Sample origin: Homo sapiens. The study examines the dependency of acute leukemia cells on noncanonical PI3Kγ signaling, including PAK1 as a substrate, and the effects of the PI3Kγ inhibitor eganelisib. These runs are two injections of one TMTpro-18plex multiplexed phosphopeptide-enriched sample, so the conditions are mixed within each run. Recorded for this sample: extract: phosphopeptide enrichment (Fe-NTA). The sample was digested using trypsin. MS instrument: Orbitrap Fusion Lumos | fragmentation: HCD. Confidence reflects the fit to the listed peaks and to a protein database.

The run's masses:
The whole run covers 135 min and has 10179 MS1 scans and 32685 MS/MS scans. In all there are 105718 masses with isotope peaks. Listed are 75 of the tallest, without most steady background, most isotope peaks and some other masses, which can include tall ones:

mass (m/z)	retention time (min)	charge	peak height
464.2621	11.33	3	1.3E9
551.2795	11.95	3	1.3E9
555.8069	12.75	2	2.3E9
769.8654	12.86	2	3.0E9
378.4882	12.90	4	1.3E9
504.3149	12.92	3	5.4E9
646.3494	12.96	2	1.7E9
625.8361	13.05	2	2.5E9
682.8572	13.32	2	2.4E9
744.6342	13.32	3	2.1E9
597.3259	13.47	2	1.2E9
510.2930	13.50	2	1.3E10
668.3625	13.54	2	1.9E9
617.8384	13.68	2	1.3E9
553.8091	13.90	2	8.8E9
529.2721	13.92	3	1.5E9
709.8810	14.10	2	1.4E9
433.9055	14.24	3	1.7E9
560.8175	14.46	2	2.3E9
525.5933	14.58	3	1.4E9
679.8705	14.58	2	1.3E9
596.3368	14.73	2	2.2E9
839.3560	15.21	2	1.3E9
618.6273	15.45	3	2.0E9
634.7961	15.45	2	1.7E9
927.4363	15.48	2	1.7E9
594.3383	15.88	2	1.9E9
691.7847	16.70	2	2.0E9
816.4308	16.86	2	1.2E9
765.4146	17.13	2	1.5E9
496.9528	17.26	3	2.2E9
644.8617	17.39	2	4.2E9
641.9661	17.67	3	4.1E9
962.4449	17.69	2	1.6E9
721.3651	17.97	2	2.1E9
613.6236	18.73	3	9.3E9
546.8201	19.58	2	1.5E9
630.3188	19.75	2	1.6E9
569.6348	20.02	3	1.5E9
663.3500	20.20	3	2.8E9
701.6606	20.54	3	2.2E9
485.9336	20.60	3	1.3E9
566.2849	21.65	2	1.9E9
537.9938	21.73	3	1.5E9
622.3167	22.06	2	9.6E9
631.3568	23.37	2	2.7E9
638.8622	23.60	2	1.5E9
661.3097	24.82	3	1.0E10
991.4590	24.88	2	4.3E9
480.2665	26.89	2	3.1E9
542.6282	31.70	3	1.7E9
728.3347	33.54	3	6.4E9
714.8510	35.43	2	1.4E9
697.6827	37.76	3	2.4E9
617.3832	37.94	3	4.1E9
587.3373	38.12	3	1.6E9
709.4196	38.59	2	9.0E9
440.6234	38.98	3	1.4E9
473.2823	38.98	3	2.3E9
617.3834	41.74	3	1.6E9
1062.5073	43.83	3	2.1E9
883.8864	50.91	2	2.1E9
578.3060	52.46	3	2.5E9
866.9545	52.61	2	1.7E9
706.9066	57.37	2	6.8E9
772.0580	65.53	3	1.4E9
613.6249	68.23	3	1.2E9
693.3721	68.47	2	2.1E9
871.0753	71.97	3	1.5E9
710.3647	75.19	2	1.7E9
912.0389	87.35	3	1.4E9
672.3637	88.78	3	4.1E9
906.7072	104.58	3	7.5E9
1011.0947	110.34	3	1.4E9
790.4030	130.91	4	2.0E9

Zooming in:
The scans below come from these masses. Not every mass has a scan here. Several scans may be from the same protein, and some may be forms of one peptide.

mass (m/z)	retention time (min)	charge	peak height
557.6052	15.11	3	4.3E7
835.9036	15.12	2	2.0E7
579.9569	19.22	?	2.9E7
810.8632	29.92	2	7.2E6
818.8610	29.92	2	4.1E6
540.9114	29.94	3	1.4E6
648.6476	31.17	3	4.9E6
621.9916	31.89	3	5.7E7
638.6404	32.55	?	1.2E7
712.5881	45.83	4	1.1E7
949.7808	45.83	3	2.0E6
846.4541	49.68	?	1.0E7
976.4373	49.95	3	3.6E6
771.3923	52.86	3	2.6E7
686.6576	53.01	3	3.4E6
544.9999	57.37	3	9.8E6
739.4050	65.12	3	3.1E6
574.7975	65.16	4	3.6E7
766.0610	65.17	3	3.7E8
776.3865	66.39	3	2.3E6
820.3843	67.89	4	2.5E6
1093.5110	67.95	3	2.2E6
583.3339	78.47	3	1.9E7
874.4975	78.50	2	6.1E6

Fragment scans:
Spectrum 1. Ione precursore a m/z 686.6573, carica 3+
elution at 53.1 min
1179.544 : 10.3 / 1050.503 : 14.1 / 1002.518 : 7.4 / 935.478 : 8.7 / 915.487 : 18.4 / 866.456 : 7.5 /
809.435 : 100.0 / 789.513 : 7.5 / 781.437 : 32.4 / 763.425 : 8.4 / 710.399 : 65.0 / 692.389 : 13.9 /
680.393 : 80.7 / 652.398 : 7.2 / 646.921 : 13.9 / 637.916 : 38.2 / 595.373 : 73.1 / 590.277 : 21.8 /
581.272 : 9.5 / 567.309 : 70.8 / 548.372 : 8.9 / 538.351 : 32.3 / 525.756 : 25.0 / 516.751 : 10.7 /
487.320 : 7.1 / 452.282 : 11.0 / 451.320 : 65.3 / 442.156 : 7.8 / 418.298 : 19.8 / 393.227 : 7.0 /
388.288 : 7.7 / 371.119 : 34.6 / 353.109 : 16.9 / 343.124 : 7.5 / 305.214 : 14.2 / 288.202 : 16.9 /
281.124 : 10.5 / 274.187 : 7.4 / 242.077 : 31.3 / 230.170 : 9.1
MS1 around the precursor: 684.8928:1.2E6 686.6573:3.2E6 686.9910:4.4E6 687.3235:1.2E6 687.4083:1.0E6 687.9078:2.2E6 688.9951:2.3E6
Assigned peaks: 451.320 [y1], 538.351 [y2], 595.373 [y3], 710.399 [y4], 781.437 [y5], 452.282 [b1], 567.309 [b2], 680.393 [b3], 809.435 [b4], 866.456 [b5], 692.389 [y4-H2O], 763.425 [y5-H2O], 935.478 [b6-H3PO4], 1050.503 [b7-H3PO4], 1179.544 [b8-H3PO4], 652.398 [a3], 305.214 [tag ion]
ID: (tmtpro)-FDIEGS(ph)DEADGSK(tmtpro)
Confidence: 99%

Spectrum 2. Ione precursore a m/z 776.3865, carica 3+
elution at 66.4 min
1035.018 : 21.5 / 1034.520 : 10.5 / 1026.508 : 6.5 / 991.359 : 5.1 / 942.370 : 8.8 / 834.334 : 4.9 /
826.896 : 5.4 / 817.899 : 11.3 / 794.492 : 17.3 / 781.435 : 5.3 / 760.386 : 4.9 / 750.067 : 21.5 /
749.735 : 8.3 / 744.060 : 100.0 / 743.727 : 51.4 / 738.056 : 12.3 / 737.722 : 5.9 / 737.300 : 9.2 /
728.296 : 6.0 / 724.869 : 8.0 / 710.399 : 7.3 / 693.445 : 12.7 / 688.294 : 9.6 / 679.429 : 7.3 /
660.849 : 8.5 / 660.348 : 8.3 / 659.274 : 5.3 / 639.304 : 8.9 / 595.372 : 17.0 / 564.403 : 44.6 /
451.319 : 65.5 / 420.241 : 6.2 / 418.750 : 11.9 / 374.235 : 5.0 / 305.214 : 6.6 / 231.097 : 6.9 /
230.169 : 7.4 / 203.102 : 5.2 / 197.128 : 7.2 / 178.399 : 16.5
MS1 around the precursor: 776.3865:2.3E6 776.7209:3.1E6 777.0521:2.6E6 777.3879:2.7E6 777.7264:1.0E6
Compared with scan 1, the neutral mass is about 269.19 Da heavier. The peaks in common include scan 1's y1, y3, y4 and y5.
Assigned peaks: 451.319 [y1], 595.372 [y3], 710.399 [y4], 781.435 [y5], 418.750 [b4++], 660.348 [b9-H3PO4++], 724.869 [b10-H3PO4++], 760.386 [b11-H3PO4++], 817.899 [b12-H3PO4++], 743.727 [prec-H3PO4+++], 305.214 [tag ion], 660.849 [b9-H3PO4++ isotope], 744.060 [prec-H3PO4+++ isotope]
ID: (tmtpro)-LRFDIEGS(ph)DEADGSK(tmtpro)
Confidence: 90%

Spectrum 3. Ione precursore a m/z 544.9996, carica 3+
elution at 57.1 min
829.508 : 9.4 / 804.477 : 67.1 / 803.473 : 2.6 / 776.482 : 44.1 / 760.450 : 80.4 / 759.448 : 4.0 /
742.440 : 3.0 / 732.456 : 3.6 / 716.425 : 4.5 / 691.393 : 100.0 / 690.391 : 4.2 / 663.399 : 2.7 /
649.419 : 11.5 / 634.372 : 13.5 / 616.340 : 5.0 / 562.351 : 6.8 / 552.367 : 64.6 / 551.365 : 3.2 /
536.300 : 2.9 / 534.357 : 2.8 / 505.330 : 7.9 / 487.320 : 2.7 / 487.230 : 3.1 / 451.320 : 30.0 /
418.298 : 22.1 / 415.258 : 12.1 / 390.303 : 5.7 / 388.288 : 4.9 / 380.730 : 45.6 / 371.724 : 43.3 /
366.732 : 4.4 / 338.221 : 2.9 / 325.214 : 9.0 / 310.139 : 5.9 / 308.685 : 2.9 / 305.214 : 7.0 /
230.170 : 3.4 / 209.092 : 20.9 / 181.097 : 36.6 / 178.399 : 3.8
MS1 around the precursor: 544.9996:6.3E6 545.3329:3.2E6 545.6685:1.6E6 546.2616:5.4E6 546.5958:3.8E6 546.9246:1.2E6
Assigned peaks: 451.320 [y1], 552.367 [y2], 649.419 [y3], 325.214 [y3++], 732.456 [y4], 366.732 [y4++], 829.508 [y5], 415.258 [y5++], 418.298 [b1], 505.330 [b2], 634.372 [b3], 691.393 [b4], 804.477 [b5], 534.357 [y2-H2O], 487.320 [b2-H2O], 390.303 [a1], 663.399 [a4], 776.482 [a5], 181.097 [internal PT(-h2o)], 305.214 [tag ion]
ID: (tmtpro)-ISEGLPT(-h2o)PTK(tmtpro)
Confidence: 90%

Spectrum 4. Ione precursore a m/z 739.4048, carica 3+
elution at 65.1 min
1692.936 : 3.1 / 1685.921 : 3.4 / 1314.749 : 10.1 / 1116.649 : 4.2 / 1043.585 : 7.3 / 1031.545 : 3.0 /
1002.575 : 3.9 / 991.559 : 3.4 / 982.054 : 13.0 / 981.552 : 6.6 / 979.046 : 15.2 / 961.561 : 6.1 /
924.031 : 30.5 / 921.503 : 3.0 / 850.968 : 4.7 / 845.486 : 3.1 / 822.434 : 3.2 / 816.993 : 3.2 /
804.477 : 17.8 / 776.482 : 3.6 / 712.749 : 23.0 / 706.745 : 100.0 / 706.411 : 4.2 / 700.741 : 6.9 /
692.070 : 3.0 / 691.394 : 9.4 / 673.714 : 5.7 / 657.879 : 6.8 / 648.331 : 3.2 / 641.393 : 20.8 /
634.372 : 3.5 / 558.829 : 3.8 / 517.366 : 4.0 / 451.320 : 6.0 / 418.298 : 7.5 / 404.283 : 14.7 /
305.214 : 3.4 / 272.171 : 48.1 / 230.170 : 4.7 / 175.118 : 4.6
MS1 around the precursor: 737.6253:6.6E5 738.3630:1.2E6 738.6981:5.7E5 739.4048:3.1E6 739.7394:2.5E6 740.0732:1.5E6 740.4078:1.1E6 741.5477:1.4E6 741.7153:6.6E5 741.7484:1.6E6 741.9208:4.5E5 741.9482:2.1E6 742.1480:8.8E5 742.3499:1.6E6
Against scan 3, this peptide measures about 583.22 Da heavier. The peaks in common include scan 3's b1, b3, b4 and b5.
Assigned peaks: 175.118 [y1], 272.171 [y2], 418.298 [b1], 634.372 [b3], 691.394 [b4], 804.477 [b5], 1002.575 [b7], 816.993 [b10++], 1116.649 [y7-H3PO4], 558.829 [y7-H3PO4++], 1314.749 [y9-H3PO4], 657.879 [y9-H3PO4++], 850.968 [y13-H3PO4++], 924.031 [b12-H3PO4++], 776.482 [a5], 706.745 [prec-H3PO4+++], 305.214 [tag ion]
ID: (tmtpro)-ISEGLPTPTK(tmtpro)MT(ph)PR
Confidence: 98%

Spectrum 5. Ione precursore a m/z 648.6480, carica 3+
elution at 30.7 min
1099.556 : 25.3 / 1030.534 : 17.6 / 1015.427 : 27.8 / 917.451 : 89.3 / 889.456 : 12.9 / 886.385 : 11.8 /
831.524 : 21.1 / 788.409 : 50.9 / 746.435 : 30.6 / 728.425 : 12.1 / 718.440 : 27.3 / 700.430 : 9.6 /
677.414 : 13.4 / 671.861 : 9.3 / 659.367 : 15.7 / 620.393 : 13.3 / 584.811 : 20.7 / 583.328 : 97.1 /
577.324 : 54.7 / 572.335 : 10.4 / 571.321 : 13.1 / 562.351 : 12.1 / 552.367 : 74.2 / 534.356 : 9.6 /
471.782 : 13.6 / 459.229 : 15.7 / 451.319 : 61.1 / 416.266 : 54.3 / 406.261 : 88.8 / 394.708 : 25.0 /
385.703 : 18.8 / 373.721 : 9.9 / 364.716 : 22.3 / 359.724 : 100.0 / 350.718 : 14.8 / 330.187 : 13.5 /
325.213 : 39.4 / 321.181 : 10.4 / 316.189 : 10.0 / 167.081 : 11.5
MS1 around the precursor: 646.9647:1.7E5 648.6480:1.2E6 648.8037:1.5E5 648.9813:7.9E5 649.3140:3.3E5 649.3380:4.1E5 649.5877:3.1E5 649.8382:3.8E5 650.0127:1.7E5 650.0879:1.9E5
Assigned peaks: 451.319 [y1], 552.367 [y2], 325.213 [y3++], 406.261 [b1], 886.385 [b5], 1015.427 [b6], 534.356 [y2-H2O], 718.440 [y4-H3PO4], 359.724 [y4-H3PO4++], 831.524 [y5-H3PO4], 416.266 [y5-H3PO4++], 572.335 [b3-H3PO4], 659.367 [b4-H3PO4], 788.409 [b5-H3PO4], 917.451 [b6-H3PO4], 1030.534 [b7-H3PO4]
ID: (tmtpro)-TPS(ph)SEEIS(ph)PTK(tmtpro)
Confidence: 55%
Runners-up: (tmtpro)-TPSS(ph)EEIS(ph)PTK(tmtpro) (confidence 45%)

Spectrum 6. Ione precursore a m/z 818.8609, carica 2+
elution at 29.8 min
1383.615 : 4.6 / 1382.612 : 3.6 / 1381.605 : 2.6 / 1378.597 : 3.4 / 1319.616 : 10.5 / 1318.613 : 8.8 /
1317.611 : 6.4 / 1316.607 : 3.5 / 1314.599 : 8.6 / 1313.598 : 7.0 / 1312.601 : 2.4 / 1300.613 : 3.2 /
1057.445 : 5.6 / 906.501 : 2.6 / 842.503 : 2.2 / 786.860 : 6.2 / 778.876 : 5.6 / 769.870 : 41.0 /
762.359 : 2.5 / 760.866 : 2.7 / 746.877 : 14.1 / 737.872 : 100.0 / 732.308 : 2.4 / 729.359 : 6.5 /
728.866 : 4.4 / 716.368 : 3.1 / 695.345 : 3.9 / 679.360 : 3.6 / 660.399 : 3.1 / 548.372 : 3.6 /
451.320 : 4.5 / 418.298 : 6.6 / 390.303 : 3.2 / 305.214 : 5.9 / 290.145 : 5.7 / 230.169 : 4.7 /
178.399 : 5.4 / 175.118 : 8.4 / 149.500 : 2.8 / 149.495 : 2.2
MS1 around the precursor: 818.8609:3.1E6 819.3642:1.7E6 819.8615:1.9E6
Assigned peaks: 175.118 [y1], 290.145 [y2], 418.298 [b1], 660.399 [b3], 906.501 [b5], 732.308 [y6-H3PO4], 842.503 [b5-CH4SO], 390.303 [a1], 769.870 [prec-H3PO4++], 786.860 [prec-CH4SO++], 305.214 [tag ion]
ID: (tmtpro)-INQM(ox)VC(cam)NS(ph)DR
Confidence: 99%

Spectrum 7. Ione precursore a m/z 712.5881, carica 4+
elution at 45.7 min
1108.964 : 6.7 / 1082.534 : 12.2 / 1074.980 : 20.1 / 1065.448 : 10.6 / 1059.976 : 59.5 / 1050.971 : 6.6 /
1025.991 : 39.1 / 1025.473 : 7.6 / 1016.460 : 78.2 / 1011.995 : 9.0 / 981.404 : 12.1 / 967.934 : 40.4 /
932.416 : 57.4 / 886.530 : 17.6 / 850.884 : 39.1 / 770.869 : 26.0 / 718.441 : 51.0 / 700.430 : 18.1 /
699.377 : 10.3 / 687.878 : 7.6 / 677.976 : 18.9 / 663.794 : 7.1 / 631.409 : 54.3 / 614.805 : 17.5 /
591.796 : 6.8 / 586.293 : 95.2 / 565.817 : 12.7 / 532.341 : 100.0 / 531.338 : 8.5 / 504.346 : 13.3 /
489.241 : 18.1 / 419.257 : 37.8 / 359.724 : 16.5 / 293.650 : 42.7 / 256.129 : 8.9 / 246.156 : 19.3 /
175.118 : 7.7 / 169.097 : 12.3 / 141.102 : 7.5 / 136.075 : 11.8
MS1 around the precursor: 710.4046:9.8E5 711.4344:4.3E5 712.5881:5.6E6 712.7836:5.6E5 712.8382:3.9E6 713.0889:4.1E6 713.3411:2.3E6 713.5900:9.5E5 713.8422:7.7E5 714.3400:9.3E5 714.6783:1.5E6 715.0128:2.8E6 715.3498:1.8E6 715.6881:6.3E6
Assigned peaks: 175.118 [y1], 246.156 [y2], 489.241 [y5], 586.293 [y6], 293.650 [y6++], 699.377 [y7], 981.404 [y16++], 1065.448 [y18++], 1108.964 [y19++], 419.257 [b1], 532.341 [b2], 631.409 [b3], 718.441 [b4], 886.530 [b6], 1074.980 [b15++], 591.796 [y11-H3PO4++], 770.869 [y14-H3PO4++], 850.884 [y15-H3PO4++], 932.416 [y16-H3PO4++], 967.934 [y17-H3PO4++], 1016.460 [y18-H3PO4++], 1059.976 [y19-H3PO4++], 700.430 [b4-H2O], 1025.991 [b15-H3PO4++], 1082.534 [b16-H3PO4++], 504.346 [a2], 141.102 [internal PA-CO], 169.097 [internal PA], 256.129 [internal SPA], 136.075 [imm(Y)]
ID: (tmtpro)-NLVSPAYC(cam)TQES(ph)REEIPGGEAR
Confidence: 90%
Runners-up: (tmtpro)-NLVSPAYC(cam)T(ph)QESREEIPGGEAR (confidence 10%)

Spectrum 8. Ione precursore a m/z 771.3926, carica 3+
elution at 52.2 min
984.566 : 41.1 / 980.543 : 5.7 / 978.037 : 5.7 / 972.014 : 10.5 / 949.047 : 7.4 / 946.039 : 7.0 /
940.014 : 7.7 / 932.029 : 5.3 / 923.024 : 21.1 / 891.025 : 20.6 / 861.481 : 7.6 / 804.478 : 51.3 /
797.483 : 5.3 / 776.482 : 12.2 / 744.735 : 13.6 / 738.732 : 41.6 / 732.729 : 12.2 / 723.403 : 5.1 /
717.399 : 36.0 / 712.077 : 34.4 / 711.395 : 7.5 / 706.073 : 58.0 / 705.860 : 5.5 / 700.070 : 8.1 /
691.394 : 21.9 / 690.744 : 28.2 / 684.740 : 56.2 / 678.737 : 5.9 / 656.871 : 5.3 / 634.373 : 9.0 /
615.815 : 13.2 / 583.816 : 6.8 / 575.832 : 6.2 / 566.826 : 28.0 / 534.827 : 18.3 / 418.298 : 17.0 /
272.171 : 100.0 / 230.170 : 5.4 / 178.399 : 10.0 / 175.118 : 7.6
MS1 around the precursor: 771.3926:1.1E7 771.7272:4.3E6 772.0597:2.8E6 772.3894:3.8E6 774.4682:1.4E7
Relative to scan 4, the neutral mass is about 95.96 Da heavier. Recurring here: scan 4's b1, b3, b4, b5, y1 and y2.
Assigned peaks: 175.118 [y1], 272.171 [y2], 615.815 [y7++], 418.298 [b1], 634.373 [b3], 691.394 [b4], 804.478 [b5], 566.826 [y7-H3PO4++], 583.816 [y7-CH4SO++], 705.860 [y9-H3PO4++], 984.566 [b7-H3PO4], 972.014 [b12-H3PO4++], 776.482 [a5], 738.732 [prec-H3PO4+++]
ID: (tmtpro)-ISEGLPT(ph)PTK(tmtpro)M(ox)T(ph)PR
Confidence: 85%
Runners-up: (tmtpro)-ISEGLPT(ph)PT(ph)K(tmtpro)M(ox)TPR (confidence 10%)

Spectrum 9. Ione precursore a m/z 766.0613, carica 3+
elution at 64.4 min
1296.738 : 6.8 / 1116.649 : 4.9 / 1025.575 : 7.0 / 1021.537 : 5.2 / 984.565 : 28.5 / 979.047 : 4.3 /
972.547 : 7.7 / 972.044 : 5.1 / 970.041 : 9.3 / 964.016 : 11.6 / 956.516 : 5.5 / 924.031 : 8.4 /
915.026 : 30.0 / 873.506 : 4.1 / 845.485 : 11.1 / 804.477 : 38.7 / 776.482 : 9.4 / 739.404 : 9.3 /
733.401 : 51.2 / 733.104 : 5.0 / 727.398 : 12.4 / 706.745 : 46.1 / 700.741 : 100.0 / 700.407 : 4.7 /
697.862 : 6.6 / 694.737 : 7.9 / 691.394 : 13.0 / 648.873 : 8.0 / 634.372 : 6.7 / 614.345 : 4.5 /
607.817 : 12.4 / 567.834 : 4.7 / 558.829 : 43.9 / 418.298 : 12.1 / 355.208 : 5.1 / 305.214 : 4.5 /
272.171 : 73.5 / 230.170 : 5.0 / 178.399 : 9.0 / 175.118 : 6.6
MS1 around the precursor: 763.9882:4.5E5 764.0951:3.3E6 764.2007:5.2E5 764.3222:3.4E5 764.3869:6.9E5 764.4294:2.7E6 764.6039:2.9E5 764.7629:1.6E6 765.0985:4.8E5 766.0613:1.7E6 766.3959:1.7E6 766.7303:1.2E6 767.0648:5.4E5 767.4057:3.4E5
Relative to scan 4, this peptide measures about 79.97 Da heavier. Shared peaks include that scan's b1, b3, b4, b5, y1 and y2.
Assigned peaks: 175.118 [y1], 272.171 [y2], 607.817 [y7++], 418.298 [b1], 634.372 [b3], 691.394 [b4], 804.477 [b5], 355.208 [y3-H3PO4], 1116.649 [y7-H3PO4], 558.829 [y7-H3PO4++], 697.862 [y9-H3PO4++], 984.565 [b7-H3PO4], 873.506 [b11-H3PO4++], 964.016 [b12-H3PO4++], 776.482 [a5], 733.401 [prec-H3PO4+++], 305.214 [tag ion]
ID: (tmtpro)-ISEGLPT(ph)PTK(tmtpro)MT(ph)PR
Confidence: 95%

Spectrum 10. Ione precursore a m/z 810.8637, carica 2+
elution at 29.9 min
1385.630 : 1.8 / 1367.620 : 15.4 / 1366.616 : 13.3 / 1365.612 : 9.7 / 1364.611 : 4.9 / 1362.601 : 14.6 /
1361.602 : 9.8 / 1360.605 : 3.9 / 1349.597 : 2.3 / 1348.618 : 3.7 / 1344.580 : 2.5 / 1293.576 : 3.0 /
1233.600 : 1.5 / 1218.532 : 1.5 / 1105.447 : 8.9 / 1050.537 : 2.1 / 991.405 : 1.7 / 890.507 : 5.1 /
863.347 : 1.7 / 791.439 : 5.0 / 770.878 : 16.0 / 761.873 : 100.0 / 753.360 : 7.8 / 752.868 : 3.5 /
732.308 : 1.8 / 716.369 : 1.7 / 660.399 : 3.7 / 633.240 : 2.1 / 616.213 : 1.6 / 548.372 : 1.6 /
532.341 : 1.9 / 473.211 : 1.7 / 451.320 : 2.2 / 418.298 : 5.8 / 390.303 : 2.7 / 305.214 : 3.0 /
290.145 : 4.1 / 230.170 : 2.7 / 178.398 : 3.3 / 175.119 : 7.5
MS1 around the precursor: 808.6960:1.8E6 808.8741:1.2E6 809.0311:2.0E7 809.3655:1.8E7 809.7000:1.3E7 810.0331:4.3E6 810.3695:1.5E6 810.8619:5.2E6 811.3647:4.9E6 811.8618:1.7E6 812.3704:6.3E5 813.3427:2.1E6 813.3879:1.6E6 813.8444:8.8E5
Relative to scan 6, the neutral mass is about 15.99 Da lighter. Recurring here: scan 6's b1, b3, y1 and y2. Moved by the same mass: scan 6's b5 to 890.507.
Assigned peaks: 175.119 [y1], 290.145 [y2], 418.298 [b1], 532.341 [b2], 660.399 [b3], 791.439 [b4], 890.507 [b5], 1050.537 [b6], 473.211 [y4-H3PO4], 633.240 [y5-H3PO4], 732.308 [y6-H3PO4], 863.347 [y7-H3PO4], 991.405 [y8-H3PO4], 1105.447 [y9-H3PO4], 1233.600 [b8-H3PO4], 1348.618 [b9-H3PO4], 390.303 [a1], 761.873 [prec-H3PO4++], 305.214 [tag ion]
ID: (tmtpro)-INQMVC(cam)NS(ph)DR
Confidence: 99%

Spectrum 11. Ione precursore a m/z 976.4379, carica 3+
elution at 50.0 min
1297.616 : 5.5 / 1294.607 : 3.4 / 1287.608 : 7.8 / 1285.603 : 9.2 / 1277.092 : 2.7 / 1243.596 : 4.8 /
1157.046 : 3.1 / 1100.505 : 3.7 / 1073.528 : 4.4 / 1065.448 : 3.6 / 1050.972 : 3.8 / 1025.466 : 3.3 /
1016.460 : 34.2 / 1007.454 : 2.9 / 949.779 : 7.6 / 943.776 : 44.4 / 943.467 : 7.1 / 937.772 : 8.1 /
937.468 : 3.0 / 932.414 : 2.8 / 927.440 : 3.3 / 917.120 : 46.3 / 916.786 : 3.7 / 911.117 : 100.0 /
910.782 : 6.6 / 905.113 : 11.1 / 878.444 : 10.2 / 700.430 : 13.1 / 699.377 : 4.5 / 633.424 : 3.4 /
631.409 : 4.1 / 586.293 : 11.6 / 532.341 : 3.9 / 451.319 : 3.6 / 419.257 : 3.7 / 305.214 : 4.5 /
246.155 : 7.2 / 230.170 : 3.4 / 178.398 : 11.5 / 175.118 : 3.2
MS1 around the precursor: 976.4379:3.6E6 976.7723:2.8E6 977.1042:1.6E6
Against scan 7, this peptide measures about 79.97 Da heavier. Recurring here: that scan's b1, b2, b3, y1, y2, y6, y7 and y18++.
Assigned peaks: 175.118 [y1], 246.155 [y2], 586.293 [y6], 699.377 [y7], 1065.448 [y18++], 419.257 [b1], 532.341 [b2], 631.409 [b3], 932.414 [y16-H3PO4++], 1016.460 [y18-H3PO4++], 700.430 [b4-H3PO4], 943.776 [prec-H3PO4+++], 305.214 [tag ion]
ID: (tmtpro)-NLVS(ph)PAYC(cam)TQES(ph)REEIPGGEAR
Confidence: 65%
Runners-up: (tmtpro)-NLVS(ph)PAYC(cam)T(ph)QESREEIPGGEAR (confidence 25%)

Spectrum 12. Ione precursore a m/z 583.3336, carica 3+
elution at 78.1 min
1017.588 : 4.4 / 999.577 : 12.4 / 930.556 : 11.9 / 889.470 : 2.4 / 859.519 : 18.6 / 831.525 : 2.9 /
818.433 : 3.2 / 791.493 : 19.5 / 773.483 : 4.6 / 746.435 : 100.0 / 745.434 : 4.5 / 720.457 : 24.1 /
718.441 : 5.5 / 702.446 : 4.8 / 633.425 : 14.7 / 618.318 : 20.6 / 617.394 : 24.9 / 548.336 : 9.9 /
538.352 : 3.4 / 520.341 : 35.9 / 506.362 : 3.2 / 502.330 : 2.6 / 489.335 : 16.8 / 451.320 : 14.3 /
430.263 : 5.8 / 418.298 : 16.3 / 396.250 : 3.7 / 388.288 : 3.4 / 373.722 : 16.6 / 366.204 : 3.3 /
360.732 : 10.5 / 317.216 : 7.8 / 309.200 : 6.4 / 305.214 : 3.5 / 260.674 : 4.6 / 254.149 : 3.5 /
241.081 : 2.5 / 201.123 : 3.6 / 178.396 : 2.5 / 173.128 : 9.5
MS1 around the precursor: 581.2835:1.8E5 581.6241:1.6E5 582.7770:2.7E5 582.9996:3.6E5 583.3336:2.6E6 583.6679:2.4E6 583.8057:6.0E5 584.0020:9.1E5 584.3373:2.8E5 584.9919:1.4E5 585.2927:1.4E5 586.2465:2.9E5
Assigned peaks: 451.320 [y1], 618.318 [y2], 366.204 [y3++], 818.433 [y4], 889.470 [y5], 418.298 [b1], 489.335 [b2], 617.394 [b3], 746.435 [b4], 859.519 [b5], 930.556 [b6], 1017.588 [b7], 520.341 [y2-H3PO4], 260.674 [y2-H3PO4++], 633.425 [y3-H3PO4], 317.216 [y3-H3PO4++], 720.457 [y4-H3PO4], 360.732 [y4-H3PO4++], 791.493 [y5-H3PO4], 396.250 [y5-H3PO4++], 999.577 [b7-H2O], 718.441 [a4], 831.525 [a5], 173.128 [internal SL-CO], 201.123 [internal SL], 305.214 [tag ion]
ID: (tmtpro)-IAQEIASLS(ph)K(tmtpro)
Confidence: 99%

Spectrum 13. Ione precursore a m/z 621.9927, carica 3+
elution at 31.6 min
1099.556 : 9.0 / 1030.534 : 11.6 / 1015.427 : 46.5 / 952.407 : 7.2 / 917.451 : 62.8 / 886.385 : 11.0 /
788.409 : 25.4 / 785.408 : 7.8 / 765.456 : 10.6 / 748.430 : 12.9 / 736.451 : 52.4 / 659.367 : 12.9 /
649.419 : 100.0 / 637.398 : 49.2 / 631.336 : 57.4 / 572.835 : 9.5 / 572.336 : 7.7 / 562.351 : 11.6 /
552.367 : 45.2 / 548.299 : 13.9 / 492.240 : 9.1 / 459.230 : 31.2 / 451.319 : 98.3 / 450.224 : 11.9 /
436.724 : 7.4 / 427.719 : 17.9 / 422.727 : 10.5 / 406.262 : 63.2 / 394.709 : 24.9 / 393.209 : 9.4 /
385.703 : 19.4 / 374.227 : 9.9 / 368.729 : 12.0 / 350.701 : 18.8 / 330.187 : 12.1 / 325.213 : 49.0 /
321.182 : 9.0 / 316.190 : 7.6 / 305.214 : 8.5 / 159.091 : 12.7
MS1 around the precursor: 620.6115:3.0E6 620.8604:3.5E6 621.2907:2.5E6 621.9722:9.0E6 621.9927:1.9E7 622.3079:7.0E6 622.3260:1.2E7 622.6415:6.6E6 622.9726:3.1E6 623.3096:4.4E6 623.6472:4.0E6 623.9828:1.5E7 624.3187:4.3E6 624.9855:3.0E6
Assigned peaks: 451.319 [y1], 552.367 [y2], 649.419 [y3], 325.213 [y3++], 736.451 [y4], 368.729 [y4++], 406.262 [b1], 886.385 [b5], 1015.427 [b6], 572.336 [b3-H3PO4], 659.367 [b4-H3PO4], 788.409 [b5-H3PO4], 917.451 [b6-H3PO4], 1030.534 [b7-H3PO4], 305.214 [tag ion]
ID: (tmtpro)-TPS(ph)SEEISPTK(tmtpro)
Confidence: 70%
Runners-up: (tmtpro)-TPSS(ph)EEISPTK(tmtpro) (confidence 25%)

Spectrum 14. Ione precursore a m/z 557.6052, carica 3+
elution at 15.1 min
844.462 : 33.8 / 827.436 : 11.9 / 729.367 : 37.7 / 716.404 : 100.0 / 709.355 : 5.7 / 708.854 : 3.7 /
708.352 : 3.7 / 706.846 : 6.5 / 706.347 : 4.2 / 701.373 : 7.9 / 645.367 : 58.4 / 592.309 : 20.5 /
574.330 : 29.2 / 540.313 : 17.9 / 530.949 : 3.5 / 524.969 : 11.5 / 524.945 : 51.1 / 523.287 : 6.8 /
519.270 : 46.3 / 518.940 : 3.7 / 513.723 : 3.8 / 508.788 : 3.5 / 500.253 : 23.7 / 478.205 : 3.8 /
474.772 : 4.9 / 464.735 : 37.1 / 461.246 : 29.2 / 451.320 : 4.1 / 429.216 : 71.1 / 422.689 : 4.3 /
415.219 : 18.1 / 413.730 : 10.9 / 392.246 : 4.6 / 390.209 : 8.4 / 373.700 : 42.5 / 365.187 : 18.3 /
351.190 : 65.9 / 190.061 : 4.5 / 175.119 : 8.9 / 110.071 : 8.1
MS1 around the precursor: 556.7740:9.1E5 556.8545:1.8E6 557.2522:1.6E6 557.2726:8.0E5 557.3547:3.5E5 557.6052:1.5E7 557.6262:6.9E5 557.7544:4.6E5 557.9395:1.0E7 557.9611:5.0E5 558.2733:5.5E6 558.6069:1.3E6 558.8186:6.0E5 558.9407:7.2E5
Assigned peaks: 175.119 [y1], 390.209 [y3], 461.246 [y4], 574.330 [y5], 645.367 [y6], 716.404 [y7], 844.462 [y8], 392.246 [b1], 523.287 [b2], 478.205 [b5++], 513.723 [b6++], 827.436 [y8-NH3], 413.730 [y8-H2O++], 592.309 [b3-H3PO4], 729.367 [b4-H3PO4], 365.187 [b4-H3PO4++], 429.216 [b5-H3PO4++], 464.735 [b6-H3PO4++], 500.253 [b7-H3PO4++], 524.945 [prec-H3PO4+++], 110.071 [imm(H)]
ID: (tmtpro)-SMS(ph)HQAAIASQR
Confidence: 99%

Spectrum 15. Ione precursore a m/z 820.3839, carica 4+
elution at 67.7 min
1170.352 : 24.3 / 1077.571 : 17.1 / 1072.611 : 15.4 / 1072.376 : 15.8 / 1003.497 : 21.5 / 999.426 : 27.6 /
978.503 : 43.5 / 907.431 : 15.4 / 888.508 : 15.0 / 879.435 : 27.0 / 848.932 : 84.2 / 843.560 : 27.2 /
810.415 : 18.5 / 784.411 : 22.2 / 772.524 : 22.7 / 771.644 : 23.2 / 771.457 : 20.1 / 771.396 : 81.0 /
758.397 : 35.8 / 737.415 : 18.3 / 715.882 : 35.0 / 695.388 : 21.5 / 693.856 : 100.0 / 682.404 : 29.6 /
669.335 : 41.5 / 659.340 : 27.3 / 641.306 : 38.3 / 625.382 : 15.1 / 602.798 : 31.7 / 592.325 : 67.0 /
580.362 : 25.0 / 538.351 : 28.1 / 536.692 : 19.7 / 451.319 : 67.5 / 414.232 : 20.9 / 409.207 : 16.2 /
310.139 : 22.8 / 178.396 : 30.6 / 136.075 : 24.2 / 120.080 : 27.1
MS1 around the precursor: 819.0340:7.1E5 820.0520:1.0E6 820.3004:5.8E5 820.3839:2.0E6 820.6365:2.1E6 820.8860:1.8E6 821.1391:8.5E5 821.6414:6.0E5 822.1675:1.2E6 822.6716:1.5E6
Assigned peaks: 451.319 [y1], 580.362 [y2], 695.388 [y3], 810.415 [y4], 592.325 [b3], 879.435 [y5-H3PO4], 978.503 [y6-H3PO4], 1077.571 [y7-H3PO4], 693.856 [y10-H3PO4++], 758.397 [b5-H3PO4], 602.798 [b9-H3PO4++], 659.340 [b10-H3PO4++], 715.882 [b11-H3PO4++], 784.411 [b12-H3PO4++], 848.932 [b13-H3PO4++], 1003.497 [b16-H3PO4++], 310.139 [internal PPD], 409.207 [internal PPDV]
ID: (tmtpro)-TGEPS(ph)PPHDILHEPPDVVS(ph)DDEK(tmtpro)
Confidence: 99%

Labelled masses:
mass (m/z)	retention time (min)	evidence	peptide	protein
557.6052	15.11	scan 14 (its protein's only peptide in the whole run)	(tmtpro)-SMS(ph)HQAAIASQR	VPS26B (rests on one peptide)
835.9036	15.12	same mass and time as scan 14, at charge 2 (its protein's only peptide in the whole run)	(tmtpro)-SMS(ph)HQAAIASQR	VPS26B (rests on one peptide)
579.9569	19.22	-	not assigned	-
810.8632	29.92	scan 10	(tmtpro)-INQMVC(cam)NS(ph)DR	RB1
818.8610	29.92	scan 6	(tmtpro)-INQM(ox)VC(cam)NS(ph)DR	RB1
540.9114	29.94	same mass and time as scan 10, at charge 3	(tmtpro)-INQMVC(cam)NS(ph)DR	RB1
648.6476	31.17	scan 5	(tmtpro)-TPS(ph)SEEIS(ph)PTK(tmtpro) (site uncertain)	RALBP1
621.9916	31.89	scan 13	(tmtpro)-TPS(ph)SEEISPTK(tmtpro) (site uncertain)	RALBP1
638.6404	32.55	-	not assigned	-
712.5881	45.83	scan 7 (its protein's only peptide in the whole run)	(tmtpro)-NLVSPAYC(cam)TQES(ph)REEIPGGEAR (site uncertain)	TXLNG (rests on one peptide)
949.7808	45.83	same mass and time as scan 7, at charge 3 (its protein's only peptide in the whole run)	(tmtpro)-NLVSPAYC(cam)TQES(ph)REEIPGGEAR (site uncertain)	TXLNG (rests on one peptide)
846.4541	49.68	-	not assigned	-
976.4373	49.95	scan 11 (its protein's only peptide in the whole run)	(tmtpro)-NLVS(ph)PAYC(cam)TQES(ph)REEIPGGEAR (site uncertain)	TXLNG (rests on one peptide)
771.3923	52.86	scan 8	(tmtpro)-ISEGLPT(ph)PTK(tmtpro)M(ox)T(ph)PR (site uncertain)	RB1
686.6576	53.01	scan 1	(tmtpro)-FDIEGS(ph)DEADGSK(tmtpro)	RB1
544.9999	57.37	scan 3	(tmtpro)-ISEGLPT(-h2o)PTK(tmtpro)	RB1
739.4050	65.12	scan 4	(tmtpro)-ISEGLPTPTK(tmtpro)MT(ph)PR	RB1
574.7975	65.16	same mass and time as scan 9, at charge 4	(tmtpro)-ISEGLPT(ph)PTK(tmtpro)MT(ph)PR	RB1
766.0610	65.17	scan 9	(tmtpro)-ISEGLPT(ph)PTK(tmtpro)MT(ph)PR	RB1
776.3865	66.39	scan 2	(tmtpro)-LRFDIEGS(ph)DEADGSK(tmtpro)	RB1
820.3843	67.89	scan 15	(tmtpro)-TGEPS(ph)PPHDILHEPPDVVS(ph)DDEK(tmtpro)	RALBP1
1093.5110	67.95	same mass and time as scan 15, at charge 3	(tmtpro)-TGEPS(ph)PPHDILHEPPDVVS(ph)DDEK(tmtpro)	RALBP1
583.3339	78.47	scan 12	(tmtpro)-IAQEIASLS(ph)K(tmtpro)	RALBP1
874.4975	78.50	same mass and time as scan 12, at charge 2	(tmtpro)-IAQEIASLS(ph)K(tmtpro)	RALBP1

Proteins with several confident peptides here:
- Scans 1, 2, 3, 4, 6, 8, 9 and 10: 5 peptides of Retinoblastoma-associated protein (RB1, P06400). These scans cover residues 815-828, 848-857 and 875-889 of its 928 residues.
- Scans 5, 12, 13 and 15: 3 peptides of RalA-binding protein 1 (RALBP1, Q15311). These scans cover residues 27-37, 44-66 and 455-464 of its 655 residues.